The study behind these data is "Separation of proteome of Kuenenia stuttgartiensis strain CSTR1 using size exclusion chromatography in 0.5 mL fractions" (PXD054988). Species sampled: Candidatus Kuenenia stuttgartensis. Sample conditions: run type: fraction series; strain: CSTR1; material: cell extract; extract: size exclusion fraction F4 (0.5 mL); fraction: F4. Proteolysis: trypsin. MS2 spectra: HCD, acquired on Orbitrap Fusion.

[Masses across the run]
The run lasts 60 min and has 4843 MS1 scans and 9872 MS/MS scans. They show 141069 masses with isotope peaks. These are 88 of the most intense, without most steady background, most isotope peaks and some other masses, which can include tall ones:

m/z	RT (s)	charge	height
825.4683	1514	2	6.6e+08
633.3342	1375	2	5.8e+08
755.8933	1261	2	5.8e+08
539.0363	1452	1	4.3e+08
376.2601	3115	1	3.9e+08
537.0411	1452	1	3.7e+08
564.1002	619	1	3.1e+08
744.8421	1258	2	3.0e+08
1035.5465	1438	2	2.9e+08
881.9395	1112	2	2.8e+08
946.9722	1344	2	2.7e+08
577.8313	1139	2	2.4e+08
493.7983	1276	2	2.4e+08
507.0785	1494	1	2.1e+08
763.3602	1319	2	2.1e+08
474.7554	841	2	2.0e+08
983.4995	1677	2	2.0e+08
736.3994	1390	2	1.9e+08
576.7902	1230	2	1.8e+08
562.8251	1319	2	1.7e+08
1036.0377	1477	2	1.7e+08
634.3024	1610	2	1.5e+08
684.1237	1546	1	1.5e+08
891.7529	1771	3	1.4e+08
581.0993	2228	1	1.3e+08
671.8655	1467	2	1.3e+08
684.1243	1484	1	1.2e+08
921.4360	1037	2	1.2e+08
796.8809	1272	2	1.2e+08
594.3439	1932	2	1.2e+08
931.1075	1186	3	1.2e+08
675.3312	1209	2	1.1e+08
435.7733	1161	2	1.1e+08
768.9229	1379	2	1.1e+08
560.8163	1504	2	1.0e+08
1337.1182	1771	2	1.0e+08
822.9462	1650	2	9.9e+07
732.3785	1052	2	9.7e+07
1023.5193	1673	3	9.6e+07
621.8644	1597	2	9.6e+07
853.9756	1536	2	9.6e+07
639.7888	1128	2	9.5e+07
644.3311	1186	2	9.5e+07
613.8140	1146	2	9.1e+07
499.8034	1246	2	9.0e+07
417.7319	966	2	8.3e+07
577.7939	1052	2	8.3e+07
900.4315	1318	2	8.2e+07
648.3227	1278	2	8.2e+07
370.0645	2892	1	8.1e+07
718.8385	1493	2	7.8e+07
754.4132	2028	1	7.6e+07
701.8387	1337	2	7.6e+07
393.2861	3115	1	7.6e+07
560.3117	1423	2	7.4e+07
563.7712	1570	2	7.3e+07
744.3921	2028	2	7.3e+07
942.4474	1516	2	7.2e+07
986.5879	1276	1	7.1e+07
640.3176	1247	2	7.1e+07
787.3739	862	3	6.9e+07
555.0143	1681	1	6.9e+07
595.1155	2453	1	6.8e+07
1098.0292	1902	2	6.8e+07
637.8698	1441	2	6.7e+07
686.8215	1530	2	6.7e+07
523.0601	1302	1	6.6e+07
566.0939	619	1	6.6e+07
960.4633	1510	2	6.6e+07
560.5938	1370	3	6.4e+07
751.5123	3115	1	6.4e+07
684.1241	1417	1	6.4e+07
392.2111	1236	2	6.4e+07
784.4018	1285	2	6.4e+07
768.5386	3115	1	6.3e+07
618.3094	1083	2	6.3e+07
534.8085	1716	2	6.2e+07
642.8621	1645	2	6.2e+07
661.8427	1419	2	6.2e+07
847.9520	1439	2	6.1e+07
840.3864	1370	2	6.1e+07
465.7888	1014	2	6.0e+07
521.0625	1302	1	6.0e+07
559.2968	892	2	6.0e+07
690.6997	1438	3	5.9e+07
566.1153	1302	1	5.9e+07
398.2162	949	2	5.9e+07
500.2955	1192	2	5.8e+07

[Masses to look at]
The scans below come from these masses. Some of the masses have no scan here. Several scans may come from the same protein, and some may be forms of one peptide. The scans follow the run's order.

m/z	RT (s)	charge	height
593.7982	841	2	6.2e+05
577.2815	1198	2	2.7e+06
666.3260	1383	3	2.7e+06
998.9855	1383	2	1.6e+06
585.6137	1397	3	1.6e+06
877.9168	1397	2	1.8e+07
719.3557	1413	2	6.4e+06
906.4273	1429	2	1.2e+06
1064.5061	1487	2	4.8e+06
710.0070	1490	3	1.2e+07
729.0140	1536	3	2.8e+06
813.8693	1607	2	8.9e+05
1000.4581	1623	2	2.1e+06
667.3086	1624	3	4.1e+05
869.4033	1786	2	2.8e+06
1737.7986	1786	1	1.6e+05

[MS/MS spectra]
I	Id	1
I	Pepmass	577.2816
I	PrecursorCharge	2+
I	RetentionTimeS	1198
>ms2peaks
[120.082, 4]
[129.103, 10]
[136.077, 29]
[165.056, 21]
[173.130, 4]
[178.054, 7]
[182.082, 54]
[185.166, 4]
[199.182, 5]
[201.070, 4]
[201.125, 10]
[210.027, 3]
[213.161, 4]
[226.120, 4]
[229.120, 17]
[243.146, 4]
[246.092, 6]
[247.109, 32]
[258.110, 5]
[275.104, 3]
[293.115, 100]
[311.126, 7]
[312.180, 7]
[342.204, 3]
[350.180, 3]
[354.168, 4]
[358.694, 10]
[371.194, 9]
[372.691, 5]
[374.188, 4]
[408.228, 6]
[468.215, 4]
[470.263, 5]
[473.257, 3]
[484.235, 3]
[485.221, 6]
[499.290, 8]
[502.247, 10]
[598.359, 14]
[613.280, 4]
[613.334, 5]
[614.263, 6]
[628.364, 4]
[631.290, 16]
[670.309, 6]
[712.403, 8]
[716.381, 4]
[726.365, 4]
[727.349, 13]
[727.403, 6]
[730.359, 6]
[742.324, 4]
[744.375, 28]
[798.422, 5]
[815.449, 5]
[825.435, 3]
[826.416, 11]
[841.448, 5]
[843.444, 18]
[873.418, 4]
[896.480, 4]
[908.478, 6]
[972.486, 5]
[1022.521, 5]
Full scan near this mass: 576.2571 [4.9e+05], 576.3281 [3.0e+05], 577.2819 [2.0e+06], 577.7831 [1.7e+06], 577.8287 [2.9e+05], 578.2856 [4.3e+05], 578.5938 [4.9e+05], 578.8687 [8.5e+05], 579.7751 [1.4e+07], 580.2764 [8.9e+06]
Call: MNKQELVEY
Posterior probability: 99%
Annotated peaks: 293.115 y_2-H2O, 182.082 y_1, 136.077 imm(Y), 744.375 b_6, 843.444 b_7, 229.120 internal VE, 631.290 b_5, 727.349 b_6-NH3, 826.416 b_7-NH3, 201.125 internal VE-CO, 502.247 b_4, 371.194 internal QEL, 499.290 internal KQEL, 311.126 y_2, 485.221 b_4-NH3, 246.092 b_2, 614.263 b_5-NH3, 908.478 y_7, 972.486 b_8, 372.691 b_6(2+), 258.110 internal QE, 815.449 a_7, 470.263 internal QELV, 1022.521 y_8, 374.188 b_3, 185.166 internal LV-CO, 716.381 a_6, 243.146 internal NK, 213.161 internal LV, 613.280 b_5-H2O, 726.365 b_6-H2O, 825.435 b_7-H2O, 342.204 internal ELV, 484.235 b_4-H2O

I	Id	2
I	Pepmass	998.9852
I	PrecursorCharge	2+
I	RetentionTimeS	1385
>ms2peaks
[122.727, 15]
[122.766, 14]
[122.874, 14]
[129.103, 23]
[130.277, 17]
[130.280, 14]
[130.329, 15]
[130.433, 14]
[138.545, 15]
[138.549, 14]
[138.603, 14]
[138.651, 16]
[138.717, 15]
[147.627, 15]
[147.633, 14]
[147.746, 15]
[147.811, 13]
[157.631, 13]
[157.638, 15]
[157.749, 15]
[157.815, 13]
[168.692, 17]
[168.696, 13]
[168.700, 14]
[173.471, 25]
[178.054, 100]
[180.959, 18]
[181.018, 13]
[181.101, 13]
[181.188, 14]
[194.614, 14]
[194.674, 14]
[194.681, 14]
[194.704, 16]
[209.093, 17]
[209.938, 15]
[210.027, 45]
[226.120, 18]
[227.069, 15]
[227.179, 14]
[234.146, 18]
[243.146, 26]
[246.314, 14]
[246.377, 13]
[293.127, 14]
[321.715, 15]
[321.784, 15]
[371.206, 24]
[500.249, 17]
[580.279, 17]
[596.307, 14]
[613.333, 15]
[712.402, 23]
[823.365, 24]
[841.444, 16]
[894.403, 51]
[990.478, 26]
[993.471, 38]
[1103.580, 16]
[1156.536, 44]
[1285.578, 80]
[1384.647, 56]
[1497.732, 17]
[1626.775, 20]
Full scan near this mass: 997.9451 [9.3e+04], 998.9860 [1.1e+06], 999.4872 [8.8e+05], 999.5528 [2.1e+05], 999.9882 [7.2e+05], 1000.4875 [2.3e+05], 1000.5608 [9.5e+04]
Call: NKQELVEYVANEC(+57.02)SVSK
Posterior probability: 99%
Annotated peaks: 1285.578 y_11, 1384.647 y_12, 894.403 y_8, 1156.536 y_10, 993.471 y_9, 243.146 b_2, 990.478 parent-NH3(2+), 823.365 y_7, 371.206 b_3, 129.103 y_1-H2O, 712.402 b_6, 1626.775 y_14, 226.120 b_2-NH3, 234.146 y_2, 580.279 y_5, 500.249 b_4, 1497.732 y_13, 1103.580 b_9, 841.444 b_7, 613.333 b_5, 596.307 b_5-NH3

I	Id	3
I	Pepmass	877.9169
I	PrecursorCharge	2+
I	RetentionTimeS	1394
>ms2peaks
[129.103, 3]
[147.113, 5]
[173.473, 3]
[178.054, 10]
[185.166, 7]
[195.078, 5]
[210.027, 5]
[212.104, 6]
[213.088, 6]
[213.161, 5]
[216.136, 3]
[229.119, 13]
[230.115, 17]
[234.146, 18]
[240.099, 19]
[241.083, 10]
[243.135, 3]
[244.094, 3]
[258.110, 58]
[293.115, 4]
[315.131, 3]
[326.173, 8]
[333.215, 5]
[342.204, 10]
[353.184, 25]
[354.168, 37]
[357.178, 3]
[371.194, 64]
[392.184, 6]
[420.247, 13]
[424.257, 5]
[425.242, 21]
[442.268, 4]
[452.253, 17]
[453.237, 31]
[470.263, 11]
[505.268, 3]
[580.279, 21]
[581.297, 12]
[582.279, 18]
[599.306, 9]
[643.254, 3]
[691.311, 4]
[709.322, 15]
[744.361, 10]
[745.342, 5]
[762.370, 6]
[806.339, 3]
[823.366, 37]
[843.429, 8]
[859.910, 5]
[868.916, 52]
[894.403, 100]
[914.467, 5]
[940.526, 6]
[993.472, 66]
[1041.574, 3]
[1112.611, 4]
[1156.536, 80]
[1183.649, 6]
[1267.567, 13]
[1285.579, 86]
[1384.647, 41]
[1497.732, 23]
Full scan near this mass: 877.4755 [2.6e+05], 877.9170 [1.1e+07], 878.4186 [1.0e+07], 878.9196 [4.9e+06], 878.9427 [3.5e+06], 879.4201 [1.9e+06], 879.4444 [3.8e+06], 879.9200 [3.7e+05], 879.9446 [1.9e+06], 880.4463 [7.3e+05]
Relative to scan 2, this peptide measures about 242.14 Da lighter. Shared peaks include that scan's y_5, y_7, y_8, y_9, y_10, y_11, y_12 and y_13. Shifted by that mass: scan 2's b_4 to 258.110 (b_2 here), b_5 to 371.194 (b_3 here), b_6 to 470.263 (b_4 here), b_7 to 599.306 (b_5 here).
Call: QELVEYVANEC(+57.02)SVSK
Posterior probability: 99%
Annotated peaks: 894.403 y_8, 1285.579 y_11, 1156.536 y_10, 993.472 y_9, 371.194 b_3, 258.110 b_2, 868.916 parent-H2O(2+), 1384.647 y_12, 823.366 y_7, 354.168 b_3-NH3, 453.237 b_4-NH3, 353.184 b_3-H2O, 1497.732 y_13, 580.279 y_5, 240.099 b_2-H2O, 234.146 y_2, 582.279 b_5-NH3, 452.253 b_4-H2O, 230.115 a_2, 709.322 y_6, 420.247 y_4, 1267.567 y_11-H2O, 229.119 internal VE, 581.297 b_5-H2O, 470.263 b_4, 744.361 b_6-H2O, 241.083 b_2-NH3, 342.204 internal ELV, 599.306 b_5, 843.429 b_7-H2O, 185.166 internal LV-CO, 762.370 b_6, 392.184 internal VEY, 914.467 b_8-H2O, 333.215 y_3, 213.161 internal LV, 745.342 b_6-NH3, 147.113 y_1, 442.268 a_4, 293.115 internal EY, 691.311 y_6-H2O, 243.135 internal EL, 129.103 y_1-H2O, 806.339 y_7-NH3, 505.268 internal LVEY, 315.131 internal ANE, 244.094 internal NE, 216.136 y_2-H2O

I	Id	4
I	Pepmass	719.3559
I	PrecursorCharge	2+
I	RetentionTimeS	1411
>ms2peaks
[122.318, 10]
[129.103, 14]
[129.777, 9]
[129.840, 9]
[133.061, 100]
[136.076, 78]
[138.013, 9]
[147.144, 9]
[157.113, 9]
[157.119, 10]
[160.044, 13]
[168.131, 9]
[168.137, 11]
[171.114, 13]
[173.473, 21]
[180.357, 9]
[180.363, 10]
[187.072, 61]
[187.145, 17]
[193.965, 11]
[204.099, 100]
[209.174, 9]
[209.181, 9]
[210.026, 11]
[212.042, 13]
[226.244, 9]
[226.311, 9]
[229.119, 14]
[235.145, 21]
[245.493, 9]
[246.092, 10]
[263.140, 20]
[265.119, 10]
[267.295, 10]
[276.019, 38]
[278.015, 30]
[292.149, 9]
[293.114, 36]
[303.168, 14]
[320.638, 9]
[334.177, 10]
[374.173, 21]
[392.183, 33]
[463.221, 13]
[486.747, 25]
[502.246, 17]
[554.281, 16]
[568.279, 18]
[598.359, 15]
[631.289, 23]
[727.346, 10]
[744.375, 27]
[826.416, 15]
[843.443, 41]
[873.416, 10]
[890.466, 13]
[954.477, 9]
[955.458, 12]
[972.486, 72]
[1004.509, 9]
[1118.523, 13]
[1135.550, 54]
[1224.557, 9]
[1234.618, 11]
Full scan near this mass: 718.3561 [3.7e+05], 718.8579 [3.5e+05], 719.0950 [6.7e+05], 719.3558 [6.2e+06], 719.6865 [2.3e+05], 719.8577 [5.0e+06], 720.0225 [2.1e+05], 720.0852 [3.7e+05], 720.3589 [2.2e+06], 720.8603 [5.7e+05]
Against scan 1, this peptide measures about 284.15 Da heavier. Shared peaks include that scan's b_2, b_4, b_5, b_6, b_7 and b_8.
Call: MNKQELVEYVAN
Posterior probability: 98%
Annotated peaks: 133.061 y_1, 204.099 y_2, 136.076 imm(Y), 972.486 b_8, 187.072 y_2-NH3, 1135.550 b_9, 843.443 b_7, 293.114 internal EY, 392.183 internal VEY, 744.375 b_6, 486.747 b_8(2+), 631.289 b_5, 374.173 internal VEY-H2O, 235.145 internal YV-CO, 263.140 internal YV, 568.279 b_9(2+), 502.246 b_4, 826.416 b_7-NH3, 229.119 internal VE, 303.168 y_3, 171.114 internal VA, 1118.523 b_9-NH3, 463.221 internal EYVA, 955.458 b_8-NH3, 1234.618 b_10, 265.119 internal EY-CO, 246.092 b_2, 727.346 b_6-NH3, 334.177 internal YVA, 954.477 b_8-H2O

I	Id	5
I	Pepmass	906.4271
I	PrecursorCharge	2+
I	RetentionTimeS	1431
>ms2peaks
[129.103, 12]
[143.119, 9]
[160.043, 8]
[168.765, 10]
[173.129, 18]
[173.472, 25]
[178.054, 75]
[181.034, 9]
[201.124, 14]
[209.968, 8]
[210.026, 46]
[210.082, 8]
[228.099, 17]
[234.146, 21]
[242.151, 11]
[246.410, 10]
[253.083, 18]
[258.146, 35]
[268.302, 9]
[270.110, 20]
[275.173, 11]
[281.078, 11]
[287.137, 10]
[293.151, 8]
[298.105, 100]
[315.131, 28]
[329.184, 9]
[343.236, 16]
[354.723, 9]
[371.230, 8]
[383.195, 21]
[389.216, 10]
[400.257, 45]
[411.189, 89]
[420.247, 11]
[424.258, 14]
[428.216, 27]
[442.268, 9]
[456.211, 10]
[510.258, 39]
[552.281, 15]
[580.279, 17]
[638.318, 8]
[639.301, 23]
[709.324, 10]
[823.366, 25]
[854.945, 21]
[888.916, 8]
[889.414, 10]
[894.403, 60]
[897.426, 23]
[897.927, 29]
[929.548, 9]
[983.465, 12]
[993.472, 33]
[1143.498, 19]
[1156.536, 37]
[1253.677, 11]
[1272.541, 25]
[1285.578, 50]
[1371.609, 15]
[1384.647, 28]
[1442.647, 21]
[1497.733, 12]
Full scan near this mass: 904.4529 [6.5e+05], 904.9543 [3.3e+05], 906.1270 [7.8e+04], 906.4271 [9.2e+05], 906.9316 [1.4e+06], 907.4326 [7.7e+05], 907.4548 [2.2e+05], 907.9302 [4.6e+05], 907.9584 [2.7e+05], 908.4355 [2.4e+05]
Call: QE(+57.02)LVEYVANEC(+57.02)SVSK
Posterior probability: 50%
Competing matches: (+57.02)-QELVEYVANEC(+57.02)SVSK 15%
Same sequence; the site is what is uncertain.
Annotated peaks, assuming the first: 298.105 b_2-NH3, 411.189 b_3-NH3, 894.403 y_8, 1285.578 y_11, 510.258 b_4-NH3, 1156.536 y_10, 993.472 y_9, 897.927 parent-NH3(2+), 1384.647 y_12, 315.131 b_2, 428.216 b_3, 823.366 y_7, 897.426 parent-H2O(2+), 639.301 b_5-NH3, 234.146 y_2, 580.279 y_5, 129.103 y_1-H2O, 1497.733 y_13, 420.247 y_4, 287.137 a_2, 709.324 y_6, 638.318 b_5-H2O

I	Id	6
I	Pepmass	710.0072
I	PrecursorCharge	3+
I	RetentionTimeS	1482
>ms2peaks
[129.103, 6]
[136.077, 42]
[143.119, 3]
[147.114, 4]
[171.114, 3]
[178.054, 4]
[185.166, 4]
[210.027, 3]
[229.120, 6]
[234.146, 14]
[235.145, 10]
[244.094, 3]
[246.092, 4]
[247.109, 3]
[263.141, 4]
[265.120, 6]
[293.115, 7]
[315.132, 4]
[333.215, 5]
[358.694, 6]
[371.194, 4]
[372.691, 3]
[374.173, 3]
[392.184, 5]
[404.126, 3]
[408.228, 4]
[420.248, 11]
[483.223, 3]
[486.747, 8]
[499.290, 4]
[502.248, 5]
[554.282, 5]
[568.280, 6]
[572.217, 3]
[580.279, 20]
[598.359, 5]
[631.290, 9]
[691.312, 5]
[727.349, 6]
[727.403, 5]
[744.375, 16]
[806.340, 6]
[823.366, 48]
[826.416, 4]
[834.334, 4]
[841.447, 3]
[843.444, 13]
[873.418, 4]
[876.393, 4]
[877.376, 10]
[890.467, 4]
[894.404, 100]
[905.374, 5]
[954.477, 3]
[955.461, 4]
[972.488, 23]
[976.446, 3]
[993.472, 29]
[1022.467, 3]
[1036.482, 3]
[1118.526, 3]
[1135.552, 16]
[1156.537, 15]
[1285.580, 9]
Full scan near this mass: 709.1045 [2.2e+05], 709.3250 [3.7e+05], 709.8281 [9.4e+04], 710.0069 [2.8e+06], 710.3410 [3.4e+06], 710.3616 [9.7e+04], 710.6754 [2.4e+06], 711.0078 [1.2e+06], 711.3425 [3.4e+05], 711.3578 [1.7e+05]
Against scan 2, this peptide measures about 131.04 Da heavier. The peaks in common include that scan's y_2, y_5, y_7, y_8, y_9, y_10 and y_11. Shifted by that mass: scan 2's b_3 to 502.248 (b_4 here), b_4 to 631.290 (b_5 here), b_5 to 744.375 (b_6 here), b_6 to 843.444 (b_7 here), b_7 to 972.488 (b_8 here).
Call: MNKQELVEYVANEC(+57.02)SVSK
Posterior probability: 99%
Annotated peaks: 894.404 y_8, 823.366 y_7, 136.077 imm(Y), 993.472 y_9, 972.488 b_8, 580.279 y_5, 744.375 b_6, 1135.552 b_9, 1156.537 y_10, 234.146 y_2, 843.444 b_7, 420.248 y_4, 877.376 y_8-NH3, 235.145 internal YV-CO, 631.290 b_5, 1285.580 y_11, 486.747 b_8(2+), 293.115 internal EY, 129.103 y_1-H2O, 229.120 internal VE, 806.340 y_7-NH3, 568.280 b_9(2+), 265.120 internal EY-CO, 727.349 b_6-NH3, 691.312 y_6-H2O, 392.184 internal VEY, 502.248 b_4, 333.215 y_3, 826.416 b_7-NH3, 955.461 b_8-NH3, 263.141 internal YV, 246.092 b_2, 876.393 y_8-H2O, 499.290 internal KQEL, 371.194 internal QEL, 147.114 y_1, 315.132 internal ANE, 976.446 y_9-NH3, 404.126 internal NEC(+57.02), 244.094 internal NE, 372.691 b_6(2+), 954.477 b_8-H2O, 1118.526 b_9-NH3, 374.173 internal VEY-H2O, 171.114 internal VA, 143.119 internal VA-CO

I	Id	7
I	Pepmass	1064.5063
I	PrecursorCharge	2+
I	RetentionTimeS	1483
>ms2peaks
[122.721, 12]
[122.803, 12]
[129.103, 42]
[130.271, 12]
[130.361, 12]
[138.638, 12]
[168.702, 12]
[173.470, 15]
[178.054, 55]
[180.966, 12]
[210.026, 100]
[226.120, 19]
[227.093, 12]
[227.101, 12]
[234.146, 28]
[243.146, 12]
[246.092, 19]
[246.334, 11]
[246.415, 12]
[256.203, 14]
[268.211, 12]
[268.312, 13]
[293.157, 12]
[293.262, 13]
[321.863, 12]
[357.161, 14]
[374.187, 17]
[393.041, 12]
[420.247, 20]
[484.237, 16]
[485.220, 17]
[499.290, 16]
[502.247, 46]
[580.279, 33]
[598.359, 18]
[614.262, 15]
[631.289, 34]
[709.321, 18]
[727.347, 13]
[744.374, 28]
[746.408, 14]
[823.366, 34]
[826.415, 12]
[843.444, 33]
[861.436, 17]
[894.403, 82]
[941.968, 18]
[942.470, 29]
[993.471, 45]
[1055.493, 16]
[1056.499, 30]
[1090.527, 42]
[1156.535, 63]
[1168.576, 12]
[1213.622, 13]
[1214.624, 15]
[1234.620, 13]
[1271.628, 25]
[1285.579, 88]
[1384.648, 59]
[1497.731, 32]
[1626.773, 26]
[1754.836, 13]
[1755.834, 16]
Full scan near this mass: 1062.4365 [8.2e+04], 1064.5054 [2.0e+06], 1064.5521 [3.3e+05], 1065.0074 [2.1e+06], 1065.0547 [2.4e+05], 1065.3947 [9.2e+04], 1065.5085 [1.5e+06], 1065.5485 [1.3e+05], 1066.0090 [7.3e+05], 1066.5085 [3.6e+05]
The same neutral mass as scan 6, in a different charge state and at about the same time. The peaks in common include that scan's y_2, y_4, y_5, y_7, y_8, y_9, y_10 and y_11.
Call: MNKQELVEYVANEC(+57.02)SVSK
Posterior probability: 99%
Annotated peaks: 1285.579 y_11, 894.403 y_8, 1156.535 y_10, 1384.648 y_12, 502.247 b_4, 993.471 y_9, 129.103 y_1-H2O, 631.289 b_5, 823.366 y_7, 843.444 b_7, 580.279 y_5, 1497.731 y_13, 942.470 y_16(2+) M+1, 744.374 b_6, 234.146 y_2, 1626.773 y_14, 420.247 y_4, 246.092 b_2, 941.968 y_16(2+), 709.321 y_6, 374.187 b_3, 485.220 b_4-NH3, 499.290 internal KQEL, 484.237 b_4-H2O, 1755.834 y_15 M+1, 614.262 b_5-NH3, 357.161 b_3-NH3, 1234.620 b_10, 1754.836 y_15, 727.347 b_6-NH3, 243.146 internal NK, 826.415 b_7-NH3

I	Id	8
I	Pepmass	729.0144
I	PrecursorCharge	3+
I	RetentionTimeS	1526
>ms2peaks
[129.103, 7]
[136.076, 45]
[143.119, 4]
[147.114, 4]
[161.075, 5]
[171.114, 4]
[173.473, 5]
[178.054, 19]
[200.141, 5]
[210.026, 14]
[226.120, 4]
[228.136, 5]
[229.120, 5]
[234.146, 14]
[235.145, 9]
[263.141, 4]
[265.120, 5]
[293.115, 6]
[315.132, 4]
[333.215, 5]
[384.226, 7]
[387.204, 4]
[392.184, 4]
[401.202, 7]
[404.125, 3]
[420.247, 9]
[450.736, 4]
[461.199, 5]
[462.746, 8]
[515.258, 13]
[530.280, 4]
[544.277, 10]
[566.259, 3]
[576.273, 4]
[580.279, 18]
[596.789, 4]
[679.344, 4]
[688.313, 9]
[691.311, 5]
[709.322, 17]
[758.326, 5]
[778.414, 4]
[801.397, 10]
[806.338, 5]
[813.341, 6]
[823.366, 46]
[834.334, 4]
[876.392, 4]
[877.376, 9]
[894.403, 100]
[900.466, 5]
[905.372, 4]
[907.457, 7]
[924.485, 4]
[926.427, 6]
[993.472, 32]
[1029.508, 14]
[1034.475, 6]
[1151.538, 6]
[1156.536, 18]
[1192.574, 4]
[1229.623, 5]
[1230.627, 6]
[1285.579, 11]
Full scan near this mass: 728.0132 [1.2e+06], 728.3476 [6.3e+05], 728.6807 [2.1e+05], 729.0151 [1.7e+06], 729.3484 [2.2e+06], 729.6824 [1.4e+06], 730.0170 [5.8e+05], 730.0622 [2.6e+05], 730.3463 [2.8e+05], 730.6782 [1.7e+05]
Call: (+57.02)-MNKQELVEYVANEC(+57.02)SVSK
Posterior probability: 45%
Competing matches: M(+57.02)NKQELVEYVANEC(+57.02)SVSK 5%; MNK(+57.02)QELVEYVANEC(+57.02)SVSK 5%; MNKQE(+57.02)LVEYVANEC(+57.02)SVSK 5%
Same sequence; the site is what is uncertain.
Annotated peaks, assuming the first: 894.403 y_8, 823.366 y_7, 136.076 imm(Y), 993.472 y_9, 580.279 y_5, 1156.536 y_10, 709.322 y_6, 234.146 y_2, 1029.508 b_8, 515.258 b_8(2+), 1285.579 y_11, 801.397 b_6, 877.376 y_8-NH3, 420.247 y_4, 688.313 b_5, 235.145 internal YV-CO, 129.103 y_1-H2O, 401.202 b_6(2+), 293.115 internal EY, 229.120 internal VE, 900.466 b_7, 265.120 internal EY-CO, 806.338 y_7-NH3, 161.075 a_1, 691.311 y_6-H2O, 333.215 y_3, 450.736 b_7(2+), 1192.574 b_9, 147.114 y_1, 171.114 internal VA, 263.141 internal YV, 143.119 internal VA-CO, 315.132 internal ANE, 596.789 b_9(2+), 392.184 internal VEY, 876.392 y_8-H2O, 404.125 internal NEC(+57.02)

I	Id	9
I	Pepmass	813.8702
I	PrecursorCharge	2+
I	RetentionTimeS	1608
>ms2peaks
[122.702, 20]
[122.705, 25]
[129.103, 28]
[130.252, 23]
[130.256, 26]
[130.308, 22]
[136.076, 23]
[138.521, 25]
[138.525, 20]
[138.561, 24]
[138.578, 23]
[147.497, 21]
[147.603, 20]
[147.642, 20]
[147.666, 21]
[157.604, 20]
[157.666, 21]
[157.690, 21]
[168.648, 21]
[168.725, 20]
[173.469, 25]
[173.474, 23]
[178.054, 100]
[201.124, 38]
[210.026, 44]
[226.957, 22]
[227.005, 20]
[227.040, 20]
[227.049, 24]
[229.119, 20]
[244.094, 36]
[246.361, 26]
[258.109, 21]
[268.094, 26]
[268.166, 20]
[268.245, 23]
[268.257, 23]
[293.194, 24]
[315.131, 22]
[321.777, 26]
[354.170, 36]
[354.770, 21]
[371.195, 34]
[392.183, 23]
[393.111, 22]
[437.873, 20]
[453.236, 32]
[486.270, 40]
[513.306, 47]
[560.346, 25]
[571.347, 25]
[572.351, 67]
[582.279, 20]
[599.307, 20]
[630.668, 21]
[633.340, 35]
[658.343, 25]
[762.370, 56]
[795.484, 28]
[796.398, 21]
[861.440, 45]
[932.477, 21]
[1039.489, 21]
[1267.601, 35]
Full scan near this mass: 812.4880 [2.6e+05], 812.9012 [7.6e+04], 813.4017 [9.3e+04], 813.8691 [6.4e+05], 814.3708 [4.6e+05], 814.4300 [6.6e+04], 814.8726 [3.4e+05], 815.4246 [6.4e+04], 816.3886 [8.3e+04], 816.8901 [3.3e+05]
Against scan 3, this peptide measures about 128.09 Da lighter. The peaks in common include scan 3's b_2, b_3, b_5 and b_6.
Call: QELVEYVANEC(+57.02)SVS
Posterior probability: 70%
Annotated peaks: 762.370 b_6, 861.440 b_7, 354.170 b_3-NH3, 371.195 b_3, 453.236 b_4-NH3, 136.076 imm(Y), 258.109 b_2, 932.477 b_8, 582.279 b_5-NH3, 599.307 b_5

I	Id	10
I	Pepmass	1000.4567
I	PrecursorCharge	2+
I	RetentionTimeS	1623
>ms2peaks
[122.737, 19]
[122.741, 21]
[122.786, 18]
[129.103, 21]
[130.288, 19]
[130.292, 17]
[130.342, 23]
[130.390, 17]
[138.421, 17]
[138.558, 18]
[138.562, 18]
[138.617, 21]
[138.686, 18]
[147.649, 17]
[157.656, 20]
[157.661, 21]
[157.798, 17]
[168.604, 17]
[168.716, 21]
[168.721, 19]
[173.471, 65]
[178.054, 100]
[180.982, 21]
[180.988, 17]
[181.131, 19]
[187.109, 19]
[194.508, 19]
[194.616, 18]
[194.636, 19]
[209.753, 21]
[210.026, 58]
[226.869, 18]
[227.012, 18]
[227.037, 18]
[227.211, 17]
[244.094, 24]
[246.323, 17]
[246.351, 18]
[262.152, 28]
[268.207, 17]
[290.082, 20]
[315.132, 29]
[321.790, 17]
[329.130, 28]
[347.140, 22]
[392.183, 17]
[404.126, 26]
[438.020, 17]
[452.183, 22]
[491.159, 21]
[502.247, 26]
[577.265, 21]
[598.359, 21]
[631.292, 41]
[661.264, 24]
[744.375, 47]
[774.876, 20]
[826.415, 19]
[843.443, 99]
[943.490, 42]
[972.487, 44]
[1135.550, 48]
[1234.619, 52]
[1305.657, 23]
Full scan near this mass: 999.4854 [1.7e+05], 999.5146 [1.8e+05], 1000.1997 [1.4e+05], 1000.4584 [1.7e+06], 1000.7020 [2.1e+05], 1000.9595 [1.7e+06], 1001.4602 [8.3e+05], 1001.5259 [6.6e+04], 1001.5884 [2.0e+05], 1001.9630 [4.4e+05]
Compared with scan 7, the neutral mass is about 128.10 Da lighter. The peaks in common include scan 7's b_4, b_5, b_6, b_7 and b_10. Shifted by that mass: scan 7's y_5 to 452.183 (y_4 here).
Call: MNKQELVEYVANEC(+57.02)SVS
Posterior probability: 99%
Annotated peaks: 843.443 b_7, 1234.619 b_10, 1135.550 b_9, 744.375 b_6, 972.487 b_8, 631.292 b_5, 315.132 internal ANE, 329.130 internal C(+57.02)SV-H2O, 502.247 b_4, 404.126 internal NEC(+57.02), 1305.657 b_11, 347.140 internal C(+57.02)SV, 452.183 y_4, 491.159 internal NEC(+57.02)S, 774.876 b_13(2+), 187.109 y_2-H2O, 826.415 b_7-NH3, 392.183 internal VEY

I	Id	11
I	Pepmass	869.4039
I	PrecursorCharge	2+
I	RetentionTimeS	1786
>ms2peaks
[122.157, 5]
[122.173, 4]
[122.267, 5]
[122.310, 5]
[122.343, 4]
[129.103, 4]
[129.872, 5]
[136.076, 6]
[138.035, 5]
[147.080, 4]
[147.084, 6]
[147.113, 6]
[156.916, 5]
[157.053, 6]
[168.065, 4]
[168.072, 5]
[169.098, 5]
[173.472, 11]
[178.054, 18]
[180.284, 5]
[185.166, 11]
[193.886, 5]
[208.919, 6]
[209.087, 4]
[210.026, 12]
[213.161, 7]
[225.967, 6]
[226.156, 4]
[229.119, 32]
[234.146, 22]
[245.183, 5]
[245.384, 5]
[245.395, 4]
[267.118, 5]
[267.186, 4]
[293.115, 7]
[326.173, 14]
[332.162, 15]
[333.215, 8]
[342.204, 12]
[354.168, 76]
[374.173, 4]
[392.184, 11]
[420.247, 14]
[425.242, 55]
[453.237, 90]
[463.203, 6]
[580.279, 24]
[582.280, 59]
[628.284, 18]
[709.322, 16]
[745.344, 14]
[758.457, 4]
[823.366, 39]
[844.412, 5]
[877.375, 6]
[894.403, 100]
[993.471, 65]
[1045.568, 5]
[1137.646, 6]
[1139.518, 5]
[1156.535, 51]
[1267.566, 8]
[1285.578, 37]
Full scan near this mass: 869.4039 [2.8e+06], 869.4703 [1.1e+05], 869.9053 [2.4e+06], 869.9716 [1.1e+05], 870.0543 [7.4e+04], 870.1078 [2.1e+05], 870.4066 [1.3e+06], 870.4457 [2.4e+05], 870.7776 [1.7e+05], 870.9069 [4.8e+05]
Against scan 3, the neutral mass is about 17.03 Da lighter. The peaks in common include scan 3's y_4, y_5, y_6, y_7, y_8, y_9, y_10 and y_11. Moved by the same mass: that scan's b_3 to 354.168, b_4 to 453.237, b_5 to 582.280, b_6 to 745.344.
Call: (-17.03)-QELVEYVANEC(+57.02)SVSK
Posterior probability: 99%
Annotated peaks: 894.403 y_8, 453.237 b_4, 354.168 b_3, 993.471 y_9, 582.280 b_5, 425.242 a_4, 1156.535 y_10, 823.366 y_7, 1285.578 y_11, 229.119 internal VE, 580.279 y_5, 234.146 y_2, 709.322 y_6, 326.173 a_3, 745.344 b_6, 420.247 y_4, 342.204 internal ELV, 392.184 internal VEY, 185.166 internal LV-CO, 1267.566 y_11-H2O, 333.215 y_3, 213.161 internal LV, 293.115 internal EY, 877.375 y_8-NH3, 147.113 y_1, 136.076 imm(Y), 1139.518 y_10-NH3, 844.412 b_7, 374.173 internal VEY-H2O, 129.103 y_1-H2O

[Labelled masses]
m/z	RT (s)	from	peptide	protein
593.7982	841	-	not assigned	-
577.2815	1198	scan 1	MNKQELVEY	hup
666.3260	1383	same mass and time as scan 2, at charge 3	NKQELVEYVANEC(+57.02)SVSK	hup
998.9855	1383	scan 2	NKQELVEYVANEC(+57.02)SVSK	hup
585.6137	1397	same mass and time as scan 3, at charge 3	QELVEYVANEC(+57.02)SVSK	hup
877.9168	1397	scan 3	QELVEYVANEC(+57.02)SVSK	hup
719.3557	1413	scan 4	MNKQELVEYVAN	hup
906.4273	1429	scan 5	QE(+57.02)LVEYVANEC(+57.02)SVSK (only a guess)	hup, if the peptide is right
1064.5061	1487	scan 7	MNKQELVEYVANEC(+57.02)SVSK	hup
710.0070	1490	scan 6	MNKQELVEYVANEC(+57.02)SVSK	hup
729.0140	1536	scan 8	(+57.02)-MNKQELVEYVANEC(+57.02)SVSK (only a guess)	hup, if the peptide is right
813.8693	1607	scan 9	QELVEYVANEC(+57.02)SVS (uncertain)	hup, if the peptide is right
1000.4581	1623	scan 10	MNKQELVEYVANEC(+57.02)SVS	hup
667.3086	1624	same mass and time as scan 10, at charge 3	MNKQELVEYVANEC(+57.02)SVS	hup
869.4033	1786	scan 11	(-17.03)-QELVEYVANEC(+57.02)SVSK	hup
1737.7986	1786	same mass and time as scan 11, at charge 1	(-17.03)-QELVEYVANEC(+57.02)SVSK	hup

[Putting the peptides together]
- Scans 1, 2, 3, 4, 6, 7, 10 and 11: 6 peptides of DNA-binding protein HU-alpha (hup, Q1Q4Q2, Kuenenia stuttgartiensis). These scans cover residues 1-18 of its 103 residues. Scans 5, 8 and 9 may belong here too.